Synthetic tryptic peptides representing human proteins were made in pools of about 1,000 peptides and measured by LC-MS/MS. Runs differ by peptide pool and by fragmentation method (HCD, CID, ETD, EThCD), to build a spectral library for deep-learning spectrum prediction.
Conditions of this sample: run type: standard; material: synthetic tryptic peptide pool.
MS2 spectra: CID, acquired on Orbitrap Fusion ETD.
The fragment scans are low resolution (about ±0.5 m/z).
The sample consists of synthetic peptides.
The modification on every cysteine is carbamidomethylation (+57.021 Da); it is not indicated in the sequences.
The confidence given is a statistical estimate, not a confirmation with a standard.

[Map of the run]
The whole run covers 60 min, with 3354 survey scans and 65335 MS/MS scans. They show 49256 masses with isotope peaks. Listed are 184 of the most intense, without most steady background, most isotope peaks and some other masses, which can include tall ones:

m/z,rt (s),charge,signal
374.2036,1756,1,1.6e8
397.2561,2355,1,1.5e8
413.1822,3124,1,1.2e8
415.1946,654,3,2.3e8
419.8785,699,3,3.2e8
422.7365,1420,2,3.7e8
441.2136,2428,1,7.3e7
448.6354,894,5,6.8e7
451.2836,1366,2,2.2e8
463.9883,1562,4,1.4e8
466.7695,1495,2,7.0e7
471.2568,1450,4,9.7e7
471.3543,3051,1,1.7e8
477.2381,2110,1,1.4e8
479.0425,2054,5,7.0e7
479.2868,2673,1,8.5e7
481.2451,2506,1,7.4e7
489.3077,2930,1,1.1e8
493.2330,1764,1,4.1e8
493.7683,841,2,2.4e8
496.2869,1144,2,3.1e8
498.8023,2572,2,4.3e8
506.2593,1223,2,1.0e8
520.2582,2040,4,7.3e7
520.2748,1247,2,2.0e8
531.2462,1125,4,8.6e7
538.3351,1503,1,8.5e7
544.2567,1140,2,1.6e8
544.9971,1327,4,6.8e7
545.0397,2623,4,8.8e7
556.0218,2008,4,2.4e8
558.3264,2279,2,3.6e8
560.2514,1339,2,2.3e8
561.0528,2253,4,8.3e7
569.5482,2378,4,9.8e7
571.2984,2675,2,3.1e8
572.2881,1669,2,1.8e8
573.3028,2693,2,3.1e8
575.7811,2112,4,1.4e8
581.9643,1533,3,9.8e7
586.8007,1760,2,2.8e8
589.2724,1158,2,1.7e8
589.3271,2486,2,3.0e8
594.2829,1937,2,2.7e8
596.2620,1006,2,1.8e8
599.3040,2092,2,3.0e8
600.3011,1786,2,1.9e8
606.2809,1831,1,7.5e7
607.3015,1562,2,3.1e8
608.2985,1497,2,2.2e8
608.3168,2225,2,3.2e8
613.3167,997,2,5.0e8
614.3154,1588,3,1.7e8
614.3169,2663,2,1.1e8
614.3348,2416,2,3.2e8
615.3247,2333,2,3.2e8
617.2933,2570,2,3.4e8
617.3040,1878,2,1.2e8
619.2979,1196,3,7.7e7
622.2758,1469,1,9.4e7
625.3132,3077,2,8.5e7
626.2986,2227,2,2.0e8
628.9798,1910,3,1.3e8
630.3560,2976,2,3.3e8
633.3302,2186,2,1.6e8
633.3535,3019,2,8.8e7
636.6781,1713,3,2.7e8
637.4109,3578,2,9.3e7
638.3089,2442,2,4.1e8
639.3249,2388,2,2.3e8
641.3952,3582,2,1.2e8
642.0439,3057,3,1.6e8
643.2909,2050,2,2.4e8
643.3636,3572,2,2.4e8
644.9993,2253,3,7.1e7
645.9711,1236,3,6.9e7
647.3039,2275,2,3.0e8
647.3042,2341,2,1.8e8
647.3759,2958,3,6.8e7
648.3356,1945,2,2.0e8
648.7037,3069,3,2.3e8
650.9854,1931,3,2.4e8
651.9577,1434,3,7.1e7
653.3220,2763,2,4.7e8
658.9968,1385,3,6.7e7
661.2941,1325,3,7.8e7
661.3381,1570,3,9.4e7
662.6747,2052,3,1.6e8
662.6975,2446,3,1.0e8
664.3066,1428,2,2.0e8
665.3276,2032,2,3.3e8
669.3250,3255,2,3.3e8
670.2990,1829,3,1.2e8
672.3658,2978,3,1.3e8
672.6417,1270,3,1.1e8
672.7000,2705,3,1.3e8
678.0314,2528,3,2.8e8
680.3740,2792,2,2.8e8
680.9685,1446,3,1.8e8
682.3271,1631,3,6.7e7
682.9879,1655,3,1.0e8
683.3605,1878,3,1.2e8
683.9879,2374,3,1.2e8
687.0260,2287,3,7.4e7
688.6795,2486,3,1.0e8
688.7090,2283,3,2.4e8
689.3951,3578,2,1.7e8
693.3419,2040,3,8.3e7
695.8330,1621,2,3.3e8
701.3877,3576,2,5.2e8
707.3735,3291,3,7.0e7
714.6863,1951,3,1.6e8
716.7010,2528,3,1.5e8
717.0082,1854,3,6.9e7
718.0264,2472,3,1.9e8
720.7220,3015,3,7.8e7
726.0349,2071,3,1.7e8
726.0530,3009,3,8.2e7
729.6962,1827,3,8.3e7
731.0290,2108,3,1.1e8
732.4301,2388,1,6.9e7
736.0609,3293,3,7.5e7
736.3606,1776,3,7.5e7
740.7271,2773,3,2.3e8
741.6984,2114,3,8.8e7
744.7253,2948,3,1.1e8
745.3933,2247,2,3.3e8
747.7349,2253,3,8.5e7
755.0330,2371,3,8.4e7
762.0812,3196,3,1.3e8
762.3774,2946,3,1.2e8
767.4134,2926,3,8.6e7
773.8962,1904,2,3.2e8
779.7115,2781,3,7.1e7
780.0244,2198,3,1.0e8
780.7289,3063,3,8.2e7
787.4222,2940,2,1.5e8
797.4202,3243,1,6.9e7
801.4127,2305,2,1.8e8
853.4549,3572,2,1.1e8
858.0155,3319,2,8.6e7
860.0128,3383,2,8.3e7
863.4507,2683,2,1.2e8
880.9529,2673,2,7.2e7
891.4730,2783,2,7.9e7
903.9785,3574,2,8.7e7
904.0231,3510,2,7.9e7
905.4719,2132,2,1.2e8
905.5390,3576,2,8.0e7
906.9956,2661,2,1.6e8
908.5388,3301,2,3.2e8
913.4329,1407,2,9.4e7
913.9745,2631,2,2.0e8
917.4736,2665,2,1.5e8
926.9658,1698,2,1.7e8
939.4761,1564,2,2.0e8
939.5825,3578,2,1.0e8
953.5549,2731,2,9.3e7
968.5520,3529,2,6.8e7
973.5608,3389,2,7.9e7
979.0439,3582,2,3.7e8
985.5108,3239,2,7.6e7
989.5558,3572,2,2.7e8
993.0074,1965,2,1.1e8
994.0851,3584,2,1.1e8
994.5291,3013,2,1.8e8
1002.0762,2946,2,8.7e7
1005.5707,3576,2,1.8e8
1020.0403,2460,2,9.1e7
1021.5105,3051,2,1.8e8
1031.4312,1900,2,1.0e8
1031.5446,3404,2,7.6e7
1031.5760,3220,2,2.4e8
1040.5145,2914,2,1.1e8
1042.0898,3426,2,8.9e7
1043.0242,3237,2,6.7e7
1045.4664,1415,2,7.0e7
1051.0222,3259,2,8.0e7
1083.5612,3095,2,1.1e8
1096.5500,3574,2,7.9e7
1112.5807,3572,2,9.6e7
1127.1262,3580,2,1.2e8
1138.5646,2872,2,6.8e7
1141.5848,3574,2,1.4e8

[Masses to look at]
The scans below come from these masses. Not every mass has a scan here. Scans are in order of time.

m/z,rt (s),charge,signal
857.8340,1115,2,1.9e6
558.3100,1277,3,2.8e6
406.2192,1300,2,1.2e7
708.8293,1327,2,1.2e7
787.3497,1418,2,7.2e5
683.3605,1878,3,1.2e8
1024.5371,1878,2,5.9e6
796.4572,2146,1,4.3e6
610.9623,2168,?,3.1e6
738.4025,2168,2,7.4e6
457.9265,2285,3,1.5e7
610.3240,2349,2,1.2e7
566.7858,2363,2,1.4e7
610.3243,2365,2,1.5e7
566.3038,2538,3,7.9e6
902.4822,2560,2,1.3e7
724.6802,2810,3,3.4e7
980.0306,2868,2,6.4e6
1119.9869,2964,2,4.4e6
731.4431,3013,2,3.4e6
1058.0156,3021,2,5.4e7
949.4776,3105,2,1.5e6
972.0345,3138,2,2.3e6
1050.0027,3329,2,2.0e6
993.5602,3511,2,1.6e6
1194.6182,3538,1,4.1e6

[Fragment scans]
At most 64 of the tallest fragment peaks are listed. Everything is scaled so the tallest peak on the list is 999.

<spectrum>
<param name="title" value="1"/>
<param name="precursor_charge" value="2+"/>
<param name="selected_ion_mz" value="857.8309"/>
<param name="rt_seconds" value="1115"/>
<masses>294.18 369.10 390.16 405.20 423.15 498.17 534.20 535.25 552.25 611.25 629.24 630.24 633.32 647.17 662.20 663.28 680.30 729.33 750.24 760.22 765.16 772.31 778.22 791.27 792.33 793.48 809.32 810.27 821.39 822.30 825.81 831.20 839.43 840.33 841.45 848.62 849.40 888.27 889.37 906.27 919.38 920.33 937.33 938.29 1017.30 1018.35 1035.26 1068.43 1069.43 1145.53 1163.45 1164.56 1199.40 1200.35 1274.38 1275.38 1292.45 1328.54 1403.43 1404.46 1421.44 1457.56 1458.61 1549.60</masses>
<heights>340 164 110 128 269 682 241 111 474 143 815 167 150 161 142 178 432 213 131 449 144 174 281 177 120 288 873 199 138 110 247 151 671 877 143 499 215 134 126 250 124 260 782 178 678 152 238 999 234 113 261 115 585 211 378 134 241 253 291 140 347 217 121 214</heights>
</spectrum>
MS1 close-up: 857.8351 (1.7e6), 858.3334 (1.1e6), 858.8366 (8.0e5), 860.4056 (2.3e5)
Peptide call: EQEEMMQEQEEKM[+15.9949], 99%
Peaks accounted for: y2 294.18 | y3 423.15 | y4 552.25 | y5 680.30 | y6 809.32 | y7 937.33 | y8 1068.43 | y9 1199.40 | y10 1328.54 | y11 1457.56 | y11²⁺ 729.33 | y12²⁺ 793.48 | b5 647.17 | b6 778.22 | b7 906.27 | b8 1035.26 | b9 1163.45 | b10 1292.45 | b11 1421.44 | b12 1549.60 | y4-H2O 534.20 | y5-H2O 662.20 | y5-NH3 663.28 | y6-H2O 791.27 | y7-H2O 919.38 | y7-NH3 920.33 | b3-H2O 369.10 | b4-H2O 498.17 | b5-H2O 629.24 | b6-H2O 760.22 | b7-H2O 888.27 | b8-H2O 1017.30 | b10-H2O 1274.38 | b11-H2O 1403.43 | a6 750.24 | y3-H2O or y6²⁺ 405.20 | precursor-H2O²⁺ 848.62 | y4-H2O 13C 535.25 | y6 13C 810.27 | y7 13C 938.29 | y8 13C 1069.43 | b9 13C 1164.56 | y9 13C 1200.35 | b10-H2O 13C 1275.38 | y11 13C 1458.61

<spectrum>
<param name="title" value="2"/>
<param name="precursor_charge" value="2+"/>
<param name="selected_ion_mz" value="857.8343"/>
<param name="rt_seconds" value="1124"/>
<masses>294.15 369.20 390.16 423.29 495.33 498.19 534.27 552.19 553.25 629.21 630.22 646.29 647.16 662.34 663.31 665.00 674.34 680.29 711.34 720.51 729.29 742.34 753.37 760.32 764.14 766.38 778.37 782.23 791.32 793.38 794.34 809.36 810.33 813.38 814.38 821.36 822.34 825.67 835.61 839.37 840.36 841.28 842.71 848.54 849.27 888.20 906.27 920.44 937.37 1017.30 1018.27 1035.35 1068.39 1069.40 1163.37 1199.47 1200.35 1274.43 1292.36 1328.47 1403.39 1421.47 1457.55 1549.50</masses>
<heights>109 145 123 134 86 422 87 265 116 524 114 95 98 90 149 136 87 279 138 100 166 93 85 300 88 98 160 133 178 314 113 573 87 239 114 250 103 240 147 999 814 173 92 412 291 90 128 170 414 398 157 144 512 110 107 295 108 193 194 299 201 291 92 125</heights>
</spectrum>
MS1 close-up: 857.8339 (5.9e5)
Same precursor as scan 1 and at about the same time. Shared peaks include scan 1's y6, y7, y8, y9, y10, y11, y11²⁺ and y12²⁺.
Peptide call: EQEEMMQEQEEKM[+15.9949], 99%
Peaks accounted for: y2 294.15 | y3 423.29 | y4 552.19 | y5 680.29 | y6 809.36 | y7 937.37 | y8 1068.39 | y9 1199.47 | y10 1328.47 | y10²⁺ 665.00 | y11 1457.55 | y11²⁺ 729.29 | y12²⁺ 793.38 | b5 647.16 | b6 778.37 | b7 906.27 | b8 1035.35 | b9 1163.37 | b10 1292.36 | b11 1421.47 | b12 1549.50 | y5-NH3 663.31 | y6-H2O 791.32 | b3-H2O 369.20 | b4-H2O 498.19 | b5-H2O 629.21 | b6-H2O 760.32 | b7-H2O 888.20 | b8-H2O 1017.30 | b10-H2O 1274.43 | b11-H2O 1403.39 | precursor-H2O²⁺ 848.54 | y4 13C 553.25 | y6 13C 810.33 | y8 13C 1069.40 | y9 13C 1200.35

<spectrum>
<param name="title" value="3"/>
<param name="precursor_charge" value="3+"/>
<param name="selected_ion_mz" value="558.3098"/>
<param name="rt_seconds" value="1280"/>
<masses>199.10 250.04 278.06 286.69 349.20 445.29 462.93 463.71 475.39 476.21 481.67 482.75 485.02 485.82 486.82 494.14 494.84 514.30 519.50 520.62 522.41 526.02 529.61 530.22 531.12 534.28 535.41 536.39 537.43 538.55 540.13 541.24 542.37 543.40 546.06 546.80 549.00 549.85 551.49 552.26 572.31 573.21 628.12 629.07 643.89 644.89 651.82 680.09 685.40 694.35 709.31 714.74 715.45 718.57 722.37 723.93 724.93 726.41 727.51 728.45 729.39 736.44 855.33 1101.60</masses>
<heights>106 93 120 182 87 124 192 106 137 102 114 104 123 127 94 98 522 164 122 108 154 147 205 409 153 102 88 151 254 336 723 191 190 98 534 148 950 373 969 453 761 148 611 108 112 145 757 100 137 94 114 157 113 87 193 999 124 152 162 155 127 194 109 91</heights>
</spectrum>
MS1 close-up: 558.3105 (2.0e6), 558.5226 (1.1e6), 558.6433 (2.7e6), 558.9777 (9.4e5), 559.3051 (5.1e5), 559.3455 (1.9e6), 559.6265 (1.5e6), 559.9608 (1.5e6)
Peptide call: LISAHHTEVLPTAQR, 99%
Peaks accounted for: y4 475.39 | y5 572.31 | y5²⁺ 286.69 | y6 685.40 | y11²⁺ 644.89 | y13²⁺ 723.93 | b5 522.41 | b8²⁺ 445.29 | b9²⁺ 494.84 | b10 1101.60 | b10²⁺ 551.49 | b9-H2O²⁺ 485.82 | a2 199.10 | y5 13C 573.21

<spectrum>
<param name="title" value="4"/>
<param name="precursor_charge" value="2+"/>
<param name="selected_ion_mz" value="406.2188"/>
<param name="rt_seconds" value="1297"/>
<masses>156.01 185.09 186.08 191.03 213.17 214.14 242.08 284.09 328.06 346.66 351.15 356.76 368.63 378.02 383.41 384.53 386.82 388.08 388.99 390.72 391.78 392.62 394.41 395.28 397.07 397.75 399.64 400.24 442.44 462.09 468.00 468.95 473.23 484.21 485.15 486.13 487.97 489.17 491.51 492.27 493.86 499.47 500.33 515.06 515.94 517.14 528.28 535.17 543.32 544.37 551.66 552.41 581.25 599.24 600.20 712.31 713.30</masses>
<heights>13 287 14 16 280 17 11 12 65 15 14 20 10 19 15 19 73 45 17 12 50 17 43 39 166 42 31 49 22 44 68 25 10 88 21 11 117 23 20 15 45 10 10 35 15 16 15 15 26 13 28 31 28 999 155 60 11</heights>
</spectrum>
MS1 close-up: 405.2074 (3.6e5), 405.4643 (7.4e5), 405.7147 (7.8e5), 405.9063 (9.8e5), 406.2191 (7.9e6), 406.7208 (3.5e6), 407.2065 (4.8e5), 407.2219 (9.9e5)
Peptide call: VLDSLQH, 95%
Peaks accounted for: y4 484.21 | y5 599.24 | y6 712.31 | y6²⁺ 356.76 | b2 213.17 | b3 328.06 | y5-H2O 581.25 | a2 185.09 | y4 13C 485.15 | y5 13C 600.20 | y6 13C 713.30

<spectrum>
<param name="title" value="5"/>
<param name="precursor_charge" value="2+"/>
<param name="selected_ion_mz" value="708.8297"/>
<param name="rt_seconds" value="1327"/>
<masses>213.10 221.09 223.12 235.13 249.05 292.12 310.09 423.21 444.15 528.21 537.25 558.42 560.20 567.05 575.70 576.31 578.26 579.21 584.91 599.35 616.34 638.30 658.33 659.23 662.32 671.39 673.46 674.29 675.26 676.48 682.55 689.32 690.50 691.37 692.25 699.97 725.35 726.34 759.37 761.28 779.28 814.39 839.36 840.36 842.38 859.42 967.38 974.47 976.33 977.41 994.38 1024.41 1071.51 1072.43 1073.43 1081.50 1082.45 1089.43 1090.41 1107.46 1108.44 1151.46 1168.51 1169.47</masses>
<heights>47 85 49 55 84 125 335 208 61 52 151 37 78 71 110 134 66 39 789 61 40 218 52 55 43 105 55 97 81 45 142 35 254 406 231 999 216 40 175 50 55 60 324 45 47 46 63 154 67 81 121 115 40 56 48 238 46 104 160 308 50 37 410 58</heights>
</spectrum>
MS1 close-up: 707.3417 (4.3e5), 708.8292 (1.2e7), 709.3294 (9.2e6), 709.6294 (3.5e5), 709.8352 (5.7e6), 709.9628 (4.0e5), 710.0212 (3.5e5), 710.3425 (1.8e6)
Peptide call: TFSGGQNSTNLPHG, 99%
Peaks accounted for: y2 213.10 | y3 310.09 | y4 423.21 | y5 537.25 | y6 638.30 | y7 725.35 | y8 839.36 | y9 967.38 | y10 1024.41 | y11 1081.50 | y12 1168.51 | y12²⁺ 584.91 | y13²⁺ 658.33 | b2 249.05 | b6 578.26 | b8 779.28 | b10 994.38 | b11 1107.46 | b13²⁺ 671.39 | y3-H2O 292.12 | y12-NH3 1151.46 | y12-H2O²⁺ 575.70 | b6-H2O 560.20 | b7-H2O 674.29 | b8-H2O 761.28 | b10-H2O 976.33 | b10-NH3 977.41 | b11-H2O 1089.43 | b11-NH3 1090.41 | a2 221.09 | precursor-H2O²⁺ 699.97 | y7 13C 726.34 | y8 13C 840.36 | y11 13C 1082.45 | b11 13C 1108.44 | y12 13C 1169.47

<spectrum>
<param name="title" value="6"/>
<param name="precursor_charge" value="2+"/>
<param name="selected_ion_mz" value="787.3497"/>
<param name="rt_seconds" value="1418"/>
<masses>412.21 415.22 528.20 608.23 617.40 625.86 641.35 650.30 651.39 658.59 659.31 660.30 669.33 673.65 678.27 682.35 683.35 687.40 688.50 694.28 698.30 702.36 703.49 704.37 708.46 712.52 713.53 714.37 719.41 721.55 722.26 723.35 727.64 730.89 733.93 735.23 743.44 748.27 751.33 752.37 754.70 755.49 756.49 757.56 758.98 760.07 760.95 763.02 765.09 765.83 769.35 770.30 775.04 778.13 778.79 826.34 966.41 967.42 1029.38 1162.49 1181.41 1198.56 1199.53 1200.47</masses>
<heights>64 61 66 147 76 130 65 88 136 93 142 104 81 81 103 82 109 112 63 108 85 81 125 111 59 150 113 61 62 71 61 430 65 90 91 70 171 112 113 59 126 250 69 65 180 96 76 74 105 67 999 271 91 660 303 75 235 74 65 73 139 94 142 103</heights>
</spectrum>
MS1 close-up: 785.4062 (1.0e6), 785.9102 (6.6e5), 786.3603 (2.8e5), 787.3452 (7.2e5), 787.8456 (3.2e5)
Peptide call: CNQCGKAFSQSSSL, 90%
Peaks accounted for: y6 608.23 | y7 755.49 | y8 826.34 | y12²⁺ 650.30 | b6 748.27 | b8 966.41 | b10 1181.41 | b12²⁺ 678.27 | precursor-H2O²⁺ 778.13 | y7 13C 756.49 | b8 13C 967.42

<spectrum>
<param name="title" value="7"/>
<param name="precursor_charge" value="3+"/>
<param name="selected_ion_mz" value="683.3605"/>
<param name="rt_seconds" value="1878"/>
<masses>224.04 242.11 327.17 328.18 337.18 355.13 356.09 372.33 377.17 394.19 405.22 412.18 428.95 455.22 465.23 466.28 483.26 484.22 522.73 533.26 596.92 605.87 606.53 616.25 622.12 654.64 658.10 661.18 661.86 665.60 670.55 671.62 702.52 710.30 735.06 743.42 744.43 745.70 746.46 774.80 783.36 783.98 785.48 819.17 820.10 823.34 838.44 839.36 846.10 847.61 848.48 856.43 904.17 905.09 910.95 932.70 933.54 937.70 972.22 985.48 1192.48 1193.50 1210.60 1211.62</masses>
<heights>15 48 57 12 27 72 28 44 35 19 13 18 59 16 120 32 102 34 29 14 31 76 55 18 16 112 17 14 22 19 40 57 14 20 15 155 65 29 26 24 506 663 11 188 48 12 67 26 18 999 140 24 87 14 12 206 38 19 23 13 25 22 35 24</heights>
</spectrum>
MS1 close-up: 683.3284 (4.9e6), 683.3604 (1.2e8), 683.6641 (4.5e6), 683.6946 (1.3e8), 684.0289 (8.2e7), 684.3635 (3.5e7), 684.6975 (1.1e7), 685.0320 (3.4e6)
Peptide call: SPGLGAPEEPQEIPLKTER, 99%
Peaks accounted for: y6 743.42 | y6²⁺ 372.33 | y7 856.43 | y7²⁺ 428.95 | y10 1210.60 | y10²⁺ 605.87 | y11²⁺ 670.55 | y13²⁺ 783.36 | y14²⁺ 819.17 | y15²⁺ 847.61 | y16²⁺ 904.17 | y17²⁺ 932.70 | y18³⁺ 654.64 | b3 242.11 | b4 355.13 | b5 412.18 | b6 483.26 | b12 1192.48 | b4-H2O 337.18 | b6-H2O 465.23 | a4 327.17 | b6-H2O 13C 466.28 | b6 13C 484.22 | y6 13C 744.43 | b12 13C 1193.50 | y10 13C 1211.62

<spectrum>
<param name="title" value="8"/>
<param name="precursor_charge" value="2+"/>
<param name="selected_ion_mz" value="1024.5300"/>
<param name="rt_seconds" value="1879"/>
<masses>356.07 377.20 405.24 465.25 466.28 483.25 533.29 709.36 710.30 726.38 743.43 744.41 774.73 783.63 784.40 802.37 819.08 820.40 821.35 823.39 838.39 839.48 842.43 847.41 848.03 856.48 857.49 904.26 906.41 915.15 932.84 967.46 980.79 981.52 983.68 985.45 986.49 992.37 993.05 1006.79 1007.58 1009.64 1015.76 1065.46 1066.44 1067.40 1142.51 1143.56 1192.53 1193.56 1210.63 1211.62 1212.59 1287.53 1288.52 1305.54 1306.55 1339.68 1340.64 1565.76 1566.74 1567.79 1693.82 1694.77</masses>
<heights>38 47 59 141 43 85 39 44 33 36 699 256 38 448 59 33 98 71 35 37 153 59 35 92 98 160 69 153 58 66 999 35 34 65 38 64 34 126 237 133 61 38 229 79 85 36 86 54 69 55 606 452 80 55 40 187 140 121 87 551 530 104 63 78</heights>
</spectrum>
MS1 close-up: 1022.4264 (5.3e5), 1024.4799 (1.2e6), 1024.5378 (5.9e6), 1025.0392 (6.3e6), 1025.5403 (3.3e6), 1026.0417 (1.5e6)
The same neutral mass as scan 7, at another charge and at about the same time. Recurring here: scan 7's y6, y7, y10, y13²⁺, y14²⁺, y15²⁺, y16²⁺ and y17²⁺.
Peptide call: SPGLGAPEEPQEIPLKTER, 90%
Peaks accounted for: y3 405.24 | y4 533.29 | y6 743.43 | y7 856.48 | y8 985.45 | y10 1210.63 | y11 1339.68 | y13 1565.76 | y13²⁺ 783.63 | y14²⁺ 819.08 | y15 1693.82 | y15²⁺ 847.41 | y16²⁺ 904.26 | y17²⁺ 932.84 | b6 483.25 | b8 709.36 | b9 838.39 | b12 1192.53 | b13 1305.54 | y6-NH3 726.38 | y8-H2O 967.46 | b6-H2O 465.25 | b9-H2O 820.40 | b13-H2O 1287.53 | precursor-H2O²⁺ 1015.76 | b6-H2O 13C 466.28 | y6 13C 744.41 | y7 13C 857.49 | y8 13C 986.49 | y10 13C 1211.62 | b13 13C 1306.55 | y11 13C 1340.64 | y13 13C 1566.74 | y15 13C 1694.77

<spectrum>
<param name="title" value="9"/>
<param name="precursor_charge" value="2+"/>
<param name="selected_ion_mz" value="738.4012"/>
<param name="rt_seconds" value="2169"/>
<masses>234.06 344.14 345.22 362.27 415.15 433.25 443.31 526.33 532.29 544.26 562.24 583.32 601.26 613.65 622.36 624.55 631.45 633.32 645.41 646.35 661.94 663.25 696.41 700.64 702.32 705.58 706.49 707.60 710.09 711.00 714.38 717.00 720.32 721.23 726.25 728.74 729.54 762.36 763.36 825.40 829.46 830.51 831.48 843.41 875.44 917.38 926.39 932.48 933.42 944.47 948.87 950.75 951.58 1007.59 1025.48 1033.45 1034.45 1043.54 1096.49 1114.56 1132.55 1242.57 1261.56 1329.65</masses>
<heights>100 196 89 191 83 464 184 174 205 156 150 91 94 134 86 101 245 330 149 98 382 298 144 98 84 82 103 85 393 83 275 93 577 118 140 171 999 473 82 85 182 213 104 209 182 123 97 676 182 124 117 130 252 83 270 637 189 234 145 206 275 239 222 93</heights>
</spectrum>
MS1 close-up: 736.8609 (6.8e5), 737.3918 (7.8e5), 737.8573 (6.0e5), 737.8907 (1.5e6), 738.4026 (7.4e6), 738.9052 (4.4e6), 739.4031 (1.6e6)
Peptide call: TLEVTGLETVAQSK, 99%
Peaks accounted for: y2 234.06 | y3 362.27 | y4 433.25 | y5 532.29 | y6 633.32 | y7 762.36 | y8 875.44 | y9 932.48 | y10 1033.45 | y11 1132.55 | y12 1261.56 | y12²⁺ 631.45 | b3 344.14 | b4 443.31 | b5 544.26 | b6 601.26 | b7 714.38 | b8 843.41 | b9 944.47 | b10 1043.54 | b11 1114.56 | b12 1242.57 | b13 1329.65 | b5-H2O 526.33 | b6-H2O 583.32 | b7-H2O 696.41 | b8-H2O 825.40 | b9-H2O 926.39 | b10-H2O 1025.48 | b11-H2O 1096.49 | y4-H2O or a4 415.15 | precursor-H2O²⁺ 729.54 | y7 13C 763.36 | y9 13C 933.42 | y10 13C 1034.45

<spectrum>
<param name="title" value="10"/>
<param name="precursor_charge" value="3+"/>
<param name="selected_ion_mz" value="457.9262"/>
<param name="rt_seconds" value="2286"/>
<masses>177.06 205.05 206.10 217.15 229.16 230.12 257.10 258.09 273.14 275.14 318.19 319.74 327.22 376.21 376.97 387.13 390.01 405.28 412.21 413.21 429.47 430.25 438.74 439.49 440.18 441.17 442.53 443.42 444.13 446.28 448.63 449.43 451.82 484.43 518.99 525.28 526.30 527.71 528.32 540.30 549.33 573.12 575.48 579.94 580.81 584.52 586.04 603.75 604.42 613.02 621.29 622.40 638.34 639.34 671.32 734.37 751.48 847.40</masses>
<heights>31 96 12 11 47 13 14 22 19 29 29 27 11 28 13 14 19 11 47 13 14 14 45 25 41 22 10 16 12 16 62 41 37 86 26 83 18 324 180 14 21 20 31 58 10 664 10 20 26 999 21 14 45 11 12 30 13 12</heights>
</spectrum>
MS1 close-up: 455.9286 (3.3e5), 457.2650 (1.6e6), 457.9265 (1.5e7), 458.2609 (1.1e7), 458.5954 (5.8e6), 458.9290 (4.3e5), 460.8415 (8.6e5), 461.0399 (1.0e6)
Peptide call: FGLSSELLLHQK, 99%
Peaks accounted for: y2 275.14 | y3 412.21 | y4 525.28 | y5 638.34 | y5²⁺ 319.74 | y6²⁺ 376.21 | y8²⁺ 484.43 | y9²⁺ 527.71 | y10²⁺ 584.52 | y11²⁺ 613.02 | b2 205.05 | b3 318.19 | b6 621.29 | b7 734.37 | b10²⁺ 549.33 | y2-NH3 258.09 | a2 177.06 | y3 13C 413.21 | y4 13C 526.30 | y5 13C 639.34

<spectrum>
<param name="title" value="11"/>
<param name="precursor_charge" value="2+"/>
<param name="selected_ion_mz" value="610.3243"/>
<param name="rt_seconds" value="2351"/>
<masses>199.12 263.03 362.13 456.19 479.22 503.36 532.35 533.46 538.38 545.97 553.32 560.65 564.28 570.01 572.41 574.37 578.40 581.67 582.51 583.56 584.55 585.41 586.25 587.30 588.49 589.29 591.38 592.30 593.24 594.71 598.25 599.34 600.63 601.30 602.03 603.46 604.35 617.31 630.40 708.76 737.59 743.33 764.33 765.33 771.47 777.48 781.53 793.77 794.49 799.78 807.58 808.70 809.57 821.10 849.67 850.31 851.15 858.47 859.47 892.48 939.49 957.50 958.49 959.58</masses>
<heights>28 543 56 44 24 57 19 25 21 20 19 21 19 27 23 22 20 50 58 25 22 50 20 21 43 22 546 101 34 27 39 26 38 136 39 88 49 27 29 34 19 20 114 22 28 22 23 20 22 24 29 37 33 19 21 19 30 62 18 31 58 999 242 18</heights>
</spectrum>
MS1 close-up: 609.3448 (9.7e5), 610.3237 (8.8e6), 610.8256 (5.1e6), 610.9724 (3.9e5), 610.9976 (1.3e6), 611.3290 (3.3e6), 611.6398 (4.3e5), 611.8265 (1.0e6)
Peptide call: VDLKFPASVPM[+15.9949], 99%
Peaks accounted for: y2 263.03 | y3 362.13 | y6 617.31 | y7 764.33 | y8 892.48 | b4 456.19 | b5 603.46 | b7 771.47 | b8 858.47 | b9 957.50 | b9-H2O 939.49 | precursor-H2O²⁺ 601.30 | y7 13C 765.33 | b8 13C 859.47 | b9 13C 958.49

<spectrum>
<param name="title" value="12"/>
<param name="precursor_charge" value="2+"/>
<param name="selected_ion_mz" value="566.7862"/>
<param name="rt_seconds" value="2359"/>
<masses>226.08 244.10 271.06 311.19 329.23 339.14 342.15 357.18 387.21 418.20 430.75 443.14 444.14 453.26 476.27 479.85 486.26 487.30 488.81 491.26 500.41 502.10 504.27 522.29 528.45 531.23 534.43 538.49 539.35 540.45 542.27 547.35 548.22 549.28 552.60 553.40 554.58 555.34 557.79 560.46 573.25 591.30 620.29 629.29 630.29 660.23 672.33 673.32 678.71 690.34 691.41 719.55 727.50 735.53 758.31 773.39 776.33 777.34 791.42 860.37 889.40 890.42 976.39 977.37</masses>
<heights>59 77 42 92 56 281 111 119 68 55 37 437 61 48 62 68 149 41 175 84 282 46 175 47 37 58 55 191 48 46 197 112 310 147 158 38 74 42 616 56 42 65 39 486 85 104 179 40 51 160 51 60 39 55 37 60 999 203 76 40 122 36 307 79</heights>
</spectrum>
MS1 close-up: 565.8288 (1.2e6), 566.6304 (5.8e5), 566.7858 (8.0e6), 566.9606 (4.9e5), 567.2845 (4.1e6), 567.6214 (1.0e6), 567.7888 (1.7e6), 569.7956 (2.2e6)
Peptide call: GVSIFSVTAHD, 99%
Peaks accounted for: y2 271.06 | y3 342.15 | y4 443.14 | y5 542.27 | y6 629.29 | y7 776.33 | y8 889.40 | y9 976.39 | y9²⁺ 488.81 | y10²⁺ 538.49 | b3 244.10 | b4 357.18 | b5 504.27 | b6 591.30 | b7 690.34 | b8 791.42 | b10²⁺ 500.41 | y7-H2O 758.31 | b3-H2O 226.08 | b4-H2O 339.14 | b5-H2O 486.26 | b6-H2O 573.25 | b7-H2O 672.33 | b8-H2O 773.39 | a4 329.23 | a5 476.27 | precursor-H2O²⁺ 557.79 | y4 13C 444.14 | b5-H2O 13C 487.30 | y6 13C 630.29 | b7-H2O 13C 673.32 | b7 13C 691.41 | y7 13C 777.34 | y8 13C 890.42 | y9 13C 977.37

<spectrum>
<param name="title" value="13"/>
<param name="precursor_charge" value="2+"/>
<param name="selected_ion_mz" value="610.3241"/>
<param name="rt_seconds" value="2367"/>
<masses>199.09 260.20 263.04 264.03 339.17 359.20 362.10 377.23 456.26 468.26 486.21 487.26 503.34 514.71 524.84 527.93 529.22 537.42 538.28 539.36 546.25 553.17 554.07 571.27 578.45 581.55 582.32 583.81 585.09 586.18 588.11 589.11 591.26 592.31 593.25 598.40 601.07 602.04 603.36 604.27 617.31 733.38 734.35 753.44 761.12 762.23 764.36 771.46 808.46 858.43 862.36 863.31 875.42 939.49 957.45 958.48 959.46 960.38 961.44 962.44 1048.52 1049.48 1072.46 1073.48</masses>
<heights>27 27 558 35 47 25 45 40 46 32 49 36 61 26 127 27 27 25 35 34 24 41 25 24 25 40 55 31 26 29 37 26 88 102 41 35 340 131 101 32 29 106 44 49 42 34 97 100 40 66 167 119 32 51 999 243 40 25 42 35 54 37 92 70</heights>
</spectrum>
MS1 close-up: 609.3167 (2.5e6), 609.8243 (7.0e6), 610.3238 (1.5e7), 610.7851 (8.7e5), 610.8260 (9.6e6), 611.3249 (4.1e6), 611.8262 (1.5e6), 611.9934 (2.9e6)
Same precursor as scan 11 and at about the same time. Recurring here: that scan's b5, b7, b8, b9, y2, y3, y6 and y7.
Peptide call: VDLKFPASVPM[+15.9949], 99%
Peaks accounted for: y2 263.04 | y3 362.10 | y6 617.31 | y7 764.36 | b4 456.26 | b5 603.36 | b7 771.46 | b8 858.43 | b9 957.45 | y8-NH3 875.42 | b7-H2O 753.44 | b9-H2O 939.49 | precursor-H2O²⁺ 601.07 | b5 13C 604.27 | b9 13C 958.48

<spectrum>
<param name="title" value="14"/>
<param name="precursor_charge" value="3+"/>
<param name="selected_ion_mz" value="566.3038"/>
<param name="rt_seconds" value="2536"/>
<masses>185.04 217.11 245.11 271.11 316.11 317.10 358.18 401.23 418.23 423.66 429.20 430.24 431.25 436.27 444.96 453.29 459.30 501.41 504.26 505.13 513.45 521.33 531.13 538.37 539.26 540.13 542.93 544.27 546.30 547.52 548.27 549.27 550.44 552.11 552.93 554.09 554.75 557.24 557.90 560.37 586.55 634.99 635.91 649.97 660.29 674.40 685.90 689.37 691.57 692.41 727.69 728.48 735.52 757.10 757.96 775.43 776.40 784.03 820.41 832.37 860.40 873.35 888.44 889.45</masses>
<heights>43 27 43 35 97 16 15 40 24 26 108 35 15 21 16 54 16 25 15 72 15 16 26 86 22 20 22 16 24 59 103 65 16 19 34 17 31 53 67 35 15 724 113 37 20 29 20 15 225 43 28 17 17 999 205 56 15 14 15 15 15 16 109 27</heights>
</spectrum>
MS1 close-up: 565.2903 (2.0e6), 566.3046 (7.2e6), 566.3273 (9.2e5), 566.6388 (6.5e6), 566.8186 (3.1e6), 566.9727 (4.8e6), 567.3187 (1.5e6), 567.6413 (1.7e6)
Peptide call: ALMLPAVLQAPGNHQH, 99%
Peaks accounted for: y8 888.44 | y9²⁺ 501.41 | y12²⁺ 634.99 | y13²⁺ 691.57 | y14²⁺ 757.10 | b2 185.04 | b3 316.11 | b4 429.20 | b4 13C 430.24 | y8 13C 889.45

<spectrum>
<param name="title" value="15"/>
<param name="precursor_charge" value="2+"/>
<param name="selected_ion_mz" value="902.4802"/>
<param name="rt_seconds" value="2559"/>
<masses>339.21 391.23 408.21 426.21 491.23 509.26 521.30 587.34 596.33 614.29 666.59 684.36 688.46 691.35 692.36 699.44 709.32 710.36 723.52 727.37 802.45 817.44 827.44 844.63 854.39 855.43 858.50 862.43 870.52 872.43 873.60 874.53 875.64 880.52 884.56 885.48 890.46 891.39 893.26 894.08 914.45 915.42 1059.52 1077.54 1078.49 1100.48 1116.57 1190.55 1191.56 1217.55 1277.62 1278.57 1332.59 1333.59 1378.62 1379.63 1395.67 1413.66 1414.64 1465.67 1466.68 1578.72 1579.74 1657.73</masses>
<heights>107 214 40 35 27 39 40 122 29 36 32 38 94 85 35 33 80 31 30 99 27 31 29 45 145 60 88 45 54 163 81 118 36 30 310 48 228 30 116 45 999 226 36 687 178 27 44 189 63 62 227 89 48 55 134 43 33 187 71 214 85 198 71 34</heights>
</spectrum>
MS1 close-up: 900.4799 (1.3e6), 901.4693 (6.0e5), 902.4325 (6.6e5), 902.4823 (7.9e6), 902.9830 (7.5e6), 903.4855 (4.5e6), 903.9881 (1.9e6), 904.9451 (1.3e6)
Peptide call: PQISTSLYPETPVPFK, 99%
Peaks accounted for: y3 391.23 | y5 587.34 | y6 688.46 | y7 817.44 | y8 914.45 | y9 1077.54 | y10 1190.55 | y11 1277.62 | y12 1378.62 | y13 1465.67 | y14 1578.72 | y15²⁺ 854.39 | b3 339.21 | b4 426.21 | b6 614.29 | b7 727.37 | b8 890.46 | b10 1116.57 | b11 1217.55 | b13 1413.66 | b15 1657.73 | y9-H2O 1059.52 | b4-H2O 408.21 | b5-H2O 509.26 | b6-H2O 596.33 | b7-H2O 709.32 | b8-H2O 872.43 | b13-H2O 1395.67 | a7 699.44 | a8 862.43 | precursor-H2O²⁺ 893.26 | b8-H2O 13C 873.60 | b8 13C 891.39 | y8 13C 915.42 | y9 13C 1078.49 | y10 13C 1191.56 | y11 13C 1278.57 | y12 13C 1379.63 | b13 13C 1414.64 | y13 13C 1466.68 | y14 13C 1579.74

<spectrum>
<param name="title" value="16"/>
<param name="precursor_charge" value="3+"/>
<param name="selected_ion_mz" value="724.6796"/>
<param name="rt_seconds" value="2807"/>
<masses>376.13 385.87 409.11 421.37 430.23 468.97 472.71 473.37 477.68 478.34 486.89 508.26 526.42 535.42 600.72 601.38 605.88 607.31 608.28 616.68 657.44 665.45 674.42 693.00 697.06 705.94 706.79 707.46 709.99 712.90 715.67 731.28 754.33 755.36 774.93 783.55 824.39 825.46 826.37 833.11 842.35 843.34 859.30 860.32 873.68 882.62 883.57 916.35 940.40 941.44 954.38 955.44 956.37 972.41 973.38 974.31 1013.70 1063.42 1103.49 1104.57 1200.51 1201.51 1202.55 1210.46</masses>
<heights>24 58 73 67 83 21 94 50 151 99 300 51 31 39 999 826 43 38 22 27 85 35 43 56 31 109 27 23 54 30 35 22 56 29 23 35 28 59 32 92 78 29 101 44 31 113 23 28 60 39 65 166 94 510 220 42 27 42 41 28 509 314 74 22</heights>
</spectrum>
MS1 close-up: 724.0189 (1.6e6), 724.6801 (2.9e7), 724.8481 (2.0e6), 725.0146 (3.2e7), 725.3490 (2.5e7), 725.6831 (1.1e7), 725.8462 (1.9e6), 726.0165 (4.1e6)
Peptide call: QSGRDEDALPYDAFVVFDK, 99%
Peaks accounted for: y3 409.11 | y4 508.26 | y5 607.31 | y6 754.33 | y7 825.46 | y8 940.40 | y9 1103.49 | y10 1200.51 | y10²⁺ 600.72 | y11²⁺ 657.44 | y12²⁺ 693.00 | b8 859.30 | b8²⁺ 430.23 | b9 972.41 | b9²⁺ 486.89 | b11²⁺ 616.68 | b12²⁺ 674.42 | b15²⁺ 833.11 | b16²⁺ 882.62 | b9-H2O 954.38 | b9-H2O²⁺ 477.68 | y6 13C 755.36 | y7 13C 826.37 | b8 13C 860.32 | b9 13C 973.38 | y9 13C 1104.57 | y10 13C 1201.51

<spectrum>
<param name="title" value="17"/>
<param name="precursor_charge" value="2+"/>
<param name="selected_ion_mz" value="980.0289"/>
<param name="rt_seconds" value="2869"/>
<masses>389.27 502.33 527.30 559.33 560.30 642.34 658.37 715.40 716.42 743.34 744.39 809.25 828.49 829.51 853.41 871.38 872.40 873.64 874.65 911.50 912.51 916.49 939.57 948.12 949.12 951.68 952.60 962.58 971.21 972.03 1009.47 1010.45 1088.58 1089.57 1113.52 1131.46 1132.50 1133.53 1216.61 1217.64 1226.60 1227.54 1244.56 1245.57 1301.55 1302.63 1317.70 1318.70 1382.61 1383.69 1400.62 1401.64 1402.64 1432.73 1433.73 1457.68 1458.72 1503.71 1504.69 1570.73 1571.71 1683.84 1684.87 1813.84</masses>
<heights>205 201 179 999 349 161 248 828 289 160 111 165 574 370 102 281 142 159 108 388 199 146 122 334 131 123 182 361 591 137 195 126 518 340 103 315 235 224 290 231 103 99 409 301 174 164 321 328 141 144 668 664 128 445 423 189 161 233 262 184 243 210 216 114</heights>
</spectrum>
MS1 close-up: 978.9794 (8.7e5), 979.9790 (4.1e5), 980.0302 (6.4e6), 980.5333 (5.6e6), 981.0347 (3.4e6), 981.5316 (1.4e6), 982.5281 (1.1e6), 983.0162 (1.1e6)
Peptide call: AAAELADTQLM[+15.9949]LGVGLIEK, 99%
Peaks accounted for: y3 389.27 | y4 502.33 | y5 559.33 | y6 658.37 | y7 715.40 | y8 828.49 | y10 1088.58 | y11 1216.61 | y12 1317.70 | y13 1432.73 | y14 1503.71 | y15²⁺ 809.25 | y16²⁺ 873.64 | b6 527.30 | b7 642.34 | b8 743.34 | b9 871.38 | b11 1131.46 | b12 1244.56 | b13 1301.55 | b14 1400.62 | b15 1457.68 | b16 1570.73 | b17 1683.84 | b9-H2O 853.41 | b11-H2O 1113.52 | b12-H2O 1226.60 | b14-H2O 1382.61 | b14-NH3 1383.69 | precursor-H2O²⁺ 971.21 | y5 13C 560.30 | y7 13C 716.42 | y8 13C 829.51 | b9 13C 872.40 | y10 13C 1089.57 | b11 13C 1132.50 | y11 13C 1217.64 | b12 13C 1245.57 | b13 13C 1302.63 | y12 13C 1318.70 | b14 13C 1401.64 | y13 13C 1433.73 | b15 13C 1458.72 | y14 13C 1504.69 | b17 13C 1684.87

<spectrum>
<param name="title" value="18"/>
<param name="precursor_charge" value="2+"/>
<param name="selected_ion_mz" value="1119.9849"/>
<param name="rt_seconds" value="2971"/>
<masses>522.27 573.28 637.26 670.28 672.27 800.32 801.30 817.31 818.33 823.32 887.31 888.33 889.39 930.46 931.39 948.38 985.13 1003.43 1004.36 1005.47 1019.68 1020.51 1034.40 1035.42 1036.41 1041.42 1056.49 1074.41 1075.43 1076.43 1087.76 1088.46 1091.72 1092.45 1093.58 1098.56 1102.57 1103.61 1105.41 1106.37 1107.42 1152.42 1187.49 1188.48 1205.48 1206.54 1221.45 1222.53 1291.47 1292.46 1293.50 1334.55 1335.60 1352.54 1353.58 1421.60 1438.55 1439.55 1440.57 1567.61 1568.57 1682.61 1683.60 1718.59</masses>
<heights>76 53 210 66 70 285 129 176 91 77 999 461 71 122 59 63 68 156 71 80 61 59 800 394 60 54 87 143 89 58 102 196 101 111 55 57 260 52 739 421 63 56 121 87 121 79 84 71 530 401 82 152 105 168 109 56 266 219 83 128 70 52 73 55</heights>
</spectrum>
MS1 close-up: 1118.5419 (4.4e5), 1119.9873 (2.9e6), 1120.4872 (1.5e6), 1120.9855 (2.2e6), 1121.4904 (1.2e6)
Peptide call: LSIDQDEFWAFSYDEM[+15.9949]AR, 99%
Peaks accounted for: y4 522.27 | y5 637.26 | y6 800.32 | y7 887.31 | y8 1034.40 | y9 1105.41 | y10 1291.47 | y11 1438.55 | y12 1567.61 | y13 1682.61 | b6 672.27 | b7 801.30 | b8 948.38 | b10 1205.48 | b11 1352.54 | y9-NH3 1088.46 | b8-H2O 930.46 | b10-H2O 1187.49 | b11-H2O 1334.55 | y7 13C 888.33 | y8 13C 1035.42 | y9 13C 1106.37 | b10 13C 1206.54 | y10 13C 1292.46 | b11-H2O 13C 1335.60 | b11 13C 1353.58 | y12 13C 1568.57

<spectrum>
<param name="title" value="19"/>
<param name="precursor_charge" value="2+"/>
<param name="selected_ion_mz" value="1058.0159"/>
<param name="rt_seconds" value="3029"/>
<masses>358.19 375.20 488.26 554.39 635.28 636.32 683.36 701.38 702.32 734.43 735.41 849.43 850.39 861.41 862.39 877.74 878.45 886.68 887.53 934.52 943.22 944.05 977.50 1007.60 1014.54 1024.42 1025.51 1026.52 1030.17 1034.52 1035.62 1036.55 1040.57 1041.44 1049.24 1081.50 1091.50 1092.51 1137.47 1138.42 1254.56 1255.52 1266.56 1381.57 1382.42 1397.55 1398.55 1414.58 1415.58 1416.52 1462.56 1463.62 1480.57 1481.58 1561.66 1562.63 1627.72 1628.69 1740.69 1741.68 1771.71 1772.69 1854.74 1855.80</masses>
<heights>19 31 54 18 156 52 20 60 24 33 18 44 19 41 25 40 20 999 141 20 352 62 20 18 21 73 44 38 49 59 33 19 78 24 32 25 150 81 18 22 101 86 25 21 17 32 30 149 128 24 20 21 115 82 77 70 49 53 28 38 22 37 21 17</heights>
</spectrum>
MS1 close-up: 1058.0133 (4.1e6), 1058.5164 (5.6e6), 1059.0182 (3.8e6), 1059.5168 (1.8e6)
Peptide call: TELPLFCYGGQDVFLNNK, 99%
Peaks accounted for: y3 375.20 | y4 488.26 | y5 635.28 | y6 734.43 | y7 849.43 | y8 977.50 | y9 1034.52 | y10 1091.50 | y11 1254.56 | y12 1414.58 | y13 1561.66 | y15 1771.71 | y15²⁺ 886.68 | y16²⁺ 943.22 | b6 701.38 | b7 861.41 | b8 1024.42 | b9 1081.50 | b10 1138.42 | b11 1266.56 | b12 1381.57 | b13 1480.57 | b14 1627.72 | b15 1740.69 | b16 1854.74 | y12-NH3 1397.55 | b6-H2O 683.36 | b13-H2O 1462.56 | b13-NH3 1463.62 | y5 13C 636.32 | b6 13C 702.32 | y6 13C 735.41 | y7 13C 850.39 | b7 13C 862.39 | b8 13C 1025.51 | y9 13C 1035.62 | y10 13C 1092.51 | y11 13C 1255.52 | b12 13C 1382.42 | y12-NH3 13C 1398.55 | y12 13C 1415.58 | b13 13C 1481.58 | y13 13C 1562.63 | b14 13C 1628.69 | b16 13C 1855.80

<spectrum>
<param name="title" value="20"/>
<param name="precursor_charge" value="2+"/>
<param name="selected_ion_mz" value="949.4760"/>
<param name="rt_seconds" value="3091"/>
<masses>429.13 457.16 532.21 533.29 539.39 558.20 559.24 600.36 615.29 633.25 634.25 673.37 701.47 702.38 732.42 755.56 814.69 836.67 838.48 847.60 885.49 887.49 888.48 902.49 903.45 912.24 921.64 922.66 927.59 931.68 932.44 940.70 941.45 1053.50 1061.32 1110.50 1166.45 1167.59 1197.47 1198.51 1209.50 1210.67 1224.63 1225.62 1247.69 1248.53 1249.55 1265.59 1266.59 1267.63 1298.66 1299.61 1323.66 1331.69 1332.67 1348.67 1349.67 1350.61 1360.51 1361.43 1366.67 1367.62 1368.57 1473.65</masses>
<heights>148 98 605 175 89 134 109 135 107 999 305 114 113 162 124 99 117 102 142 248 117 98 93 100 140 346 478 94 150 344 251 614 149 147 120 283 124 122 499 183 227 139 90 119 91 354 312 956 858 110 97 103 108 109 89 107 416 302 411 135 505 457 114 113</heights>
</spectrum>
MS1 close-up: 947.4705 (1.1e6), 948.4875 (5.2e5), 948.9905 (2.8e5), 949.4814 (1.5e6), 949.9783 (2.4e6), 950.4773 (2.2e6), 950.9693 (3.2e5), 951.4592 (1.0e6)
Peptide call: QNWFLGHLGLVTPTEEG, 99%
Peaks accounted for: y5 532.21 | y6 633.25 | y9 902.49 | y12 1209.50 | y16²⁺ 885.49 | b3 429.13 | b9 1053.50 | b10 1166.45 | b11 1265.59 | b12 1366.67 | b4-H2O 558.20 | b11-H2O 1247.69 | b12-H2O 1348.67 | b12-NH3 1349.67 | y7 or b13²⁺ 732.42 | precursor-H2O²⁺ 940.70 | y5 13C 533.29 | y6 13C 634.25 | y12 13C 1210.67 | b11 13C 1266.59 | b12-NH3 13C 1350.61 | b12 13C 1367.62

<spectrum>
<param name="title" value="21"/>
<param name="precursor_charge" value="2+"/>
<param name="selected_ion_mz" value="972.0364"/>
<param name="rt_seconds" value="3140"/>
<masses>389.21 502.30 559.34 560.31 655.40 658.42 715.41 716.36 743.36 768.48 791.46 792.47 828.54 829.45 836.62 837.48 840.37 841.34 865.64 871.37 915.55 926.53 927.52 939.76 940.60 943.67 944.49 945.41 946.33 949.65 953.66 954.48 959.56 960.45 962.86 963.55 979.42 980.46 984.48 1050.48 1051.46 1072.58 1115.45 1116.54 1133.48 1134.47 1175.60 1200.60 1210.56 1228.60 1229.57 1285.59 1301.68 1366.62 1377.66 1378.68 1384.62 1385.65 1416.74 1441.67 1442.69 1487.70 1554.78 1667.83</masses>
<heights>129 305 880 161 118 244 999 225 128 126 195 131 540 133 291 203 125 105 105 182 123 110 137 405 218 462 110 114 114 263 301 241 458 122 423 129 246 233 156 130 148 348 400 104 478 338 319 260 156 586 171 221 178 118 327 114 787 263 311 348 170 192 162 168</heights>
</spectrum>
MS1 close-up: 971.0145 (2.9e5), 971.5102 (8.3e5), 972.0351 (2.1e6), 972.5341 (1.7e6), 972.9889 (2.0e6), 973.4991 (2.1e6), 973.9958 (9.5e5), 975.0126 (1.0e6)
Against scan 17, the neutral mass is about 15.99 Da lighter. Shared peaks include scan 17's b8, b9, y3, y4, y5, y6, y7 and y8. Moved by the same mass: that scan's b11 to 1115.45, b12 to 1228.60, b13 to 1285.59, b14 to 1384.62, b15 to 1441.67.
Peptide call: AAAELADTQLMLGVGLIEK, 90%
Peaks accounted for: y3 389.21 | y4 502.30 | y5 559.34 | y6 658.42 | y7 715.41 | y8 828.54 | y9 959.56 | y10 1072.58 | y11 1200.60 | y12 1301.68 | y13 1416.74 | y14 1487.70 | y16²⁺ 865.64 | b8 743.36 | b9 871.37 | b10 984.48 | b11 1115.45 | b12 1228.60 | b13 1285.59 | b14 1384.62 | b15 1441.67 | b16 1554.78 | b17 1667.83 | y18-H2O²⁺ 927.52 | b12-H2O 1210.56 | b14-H2O 1366.62 | precursor-H2O²⁺ 962.86 | y5 13C 560.31 | y7 13C 716.36 | y8 13C 829.45 | y9 13C 960.45 | b11 13C 1116.54 | b12 13C 1229.57 | b14 13C 1385.65 | b15 13C 1442.69

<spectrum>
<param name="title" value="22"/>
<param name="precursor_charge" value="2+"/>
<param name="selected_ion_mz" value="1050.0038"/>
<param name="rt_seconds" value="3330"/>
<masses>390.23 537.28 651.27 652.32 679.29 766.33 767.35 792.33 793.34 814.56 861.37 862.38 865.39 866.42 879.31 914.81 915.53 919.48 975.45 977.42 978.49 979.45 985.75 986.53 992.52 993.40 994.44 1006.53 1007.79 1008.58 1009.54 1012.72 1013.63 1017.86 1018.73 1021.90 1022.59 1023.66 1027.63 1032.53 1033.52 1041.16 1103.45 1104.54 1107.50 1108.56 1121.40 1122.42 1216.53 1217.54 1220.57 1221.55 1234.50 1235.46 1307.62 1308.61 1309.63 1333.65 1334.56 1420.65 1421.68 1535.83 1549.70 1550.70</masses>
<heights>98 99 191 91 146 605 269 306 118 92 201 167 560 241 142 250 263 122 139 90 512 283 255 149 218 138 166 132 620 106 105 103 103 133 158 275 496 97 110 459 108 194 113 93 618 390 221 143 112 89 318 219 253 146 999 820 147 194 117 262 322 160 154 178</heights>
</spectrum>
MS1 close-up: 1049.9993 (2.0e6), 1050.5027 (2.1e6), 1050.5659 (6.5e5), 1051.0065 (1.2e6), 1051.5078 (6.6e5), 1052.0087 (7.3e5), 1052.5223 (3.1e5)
Peptide call: YEEQEISLEIVDNFWGK, 99%
Peaks accounted for: y3 390.23 | y4 537.28 | y5 651.27 | y6 766.33 | y7 865.39 | y8 978.49 | y9 1107.50 | y10 1220.57 | y11 1307.62 | y12 1420.65 | y13 1549.70 | b5 679.29 | b6 792.33 | b7 879.31 | b8 992.52 | b9 1121.40 | b10 1234.50 | b11 1333.65 | b7-H2O 861.37 | b8-NH3 975.45 | b9-H2O 1103.45 | b10-H2O 1216.53 | precursor-H2O²⁺ 1041.16 | y5 13C 652.32 | y6 13C 767.35 | b6 13C 793.34 | y7 13C 866.42 | y8 13C 979.45 | b8 13C 993.40 | b9-H2O 13C 1104.54 | y9 13C 1108.56 | b9 13C 1122.42 | y10 13C 1221.55 | b10 13C 1235.46 | y11 13C 1308.61 | b11 13C 1334.56 | y13 13C 1550.70

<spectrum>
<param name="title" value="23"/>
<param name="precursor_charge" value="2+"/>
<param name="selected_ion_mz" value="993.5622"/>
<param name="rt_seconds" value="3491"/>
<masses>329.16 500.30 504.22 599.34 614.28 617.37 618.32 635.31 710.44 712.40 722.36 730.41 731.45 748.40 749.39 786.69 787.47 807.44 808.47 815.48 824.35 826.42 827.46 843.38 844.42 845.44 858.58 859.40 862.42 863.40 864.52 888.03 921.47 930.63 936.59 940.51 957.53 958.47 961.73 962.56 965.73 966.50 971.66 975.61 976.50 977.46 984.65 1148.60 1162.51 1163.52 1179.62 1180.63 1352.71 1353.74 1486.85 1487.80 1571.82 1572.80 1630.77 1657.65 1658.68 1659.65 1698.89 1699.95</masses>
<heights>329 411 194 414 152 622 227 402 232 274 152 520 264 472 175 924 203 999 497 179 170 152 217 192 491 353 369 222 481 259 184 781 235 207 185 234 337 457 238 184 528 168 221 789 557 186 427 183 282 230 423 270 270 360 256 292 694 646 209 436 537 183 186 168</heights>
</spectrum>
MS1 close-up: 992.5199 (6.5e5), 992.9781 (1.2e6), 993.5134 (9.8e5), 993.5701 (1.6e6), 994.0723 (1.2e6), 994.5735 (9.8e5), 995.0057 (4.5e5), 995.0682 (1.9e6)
Peptide call: GFLPPLNVNLNPPIPDIR, 90%
Peaks accounted for: y4 500.30 | y6 710.44 | y7 807.44 | y8 921.47 | y10 1148.60 | y14 1571.82 | y14²⁺ 786.69 | b11 1179.62 | b14 1486.85 | b16 1698.89 | b7-NH3 722.36 | b11-NH3 1162.51 | precursor-H2O²⁺ 984.65 | y7 13C 808.47 | b11-NH3 13C 1163.52 | b11 13C 1180.63 | b14 13C 1487.80 | y14 13C 1572.80 | b16 13C 1699.95

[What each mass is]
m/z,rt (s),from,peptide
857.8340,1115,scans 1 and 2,EQEEMMQEQEEKM[+15.9949]
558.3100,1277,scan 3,LISAHHTEVLPTAQR
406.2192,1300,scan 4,VLDSLQH
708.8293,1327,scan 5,TFSGGQNSTNLPHG
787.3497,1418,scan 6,CNQCGKAFSQSSSL
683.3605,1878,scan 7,SPGLGAPEEPQEIPLKTER
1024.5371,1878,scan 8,SPGLGAPEEPQEIPLKTER
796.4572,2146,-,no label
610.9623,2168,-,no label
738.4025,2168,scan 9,TLEVTGLETVAQSK
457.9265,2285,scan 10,FGLSSELLLHQK
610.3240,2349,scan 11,VDLKFPASVPM[+15.9949]
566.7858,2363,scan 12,GVSIFSVTAHD
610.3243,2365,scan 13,VDLKFPASVPM[+15.9949]
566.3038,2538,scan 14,ALMLPAVLQAPGNHQH
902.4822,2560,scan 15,PQISTSLYPETPVPFK
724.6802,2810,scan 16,QSGRDEDALPYDAFVVFDK
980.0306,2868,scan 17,AAAELADTQLM[+15.9949]LGVGLIEK
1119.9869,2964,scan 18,LSIDQDEFWAFSYDEM[+15.9949]AR
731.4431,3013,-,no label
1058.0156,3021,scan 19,TELPLFCYGGQDVFLNNK
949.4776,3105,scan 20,QNWFLGHLGLVTPTEEG
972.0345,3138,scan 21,AAAELADTQLMLGVGLIEK
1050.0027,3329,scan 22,YEEQEISLEIVDNFWGK
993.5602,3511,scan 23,GFLPPLNVNLNPPIPDIR
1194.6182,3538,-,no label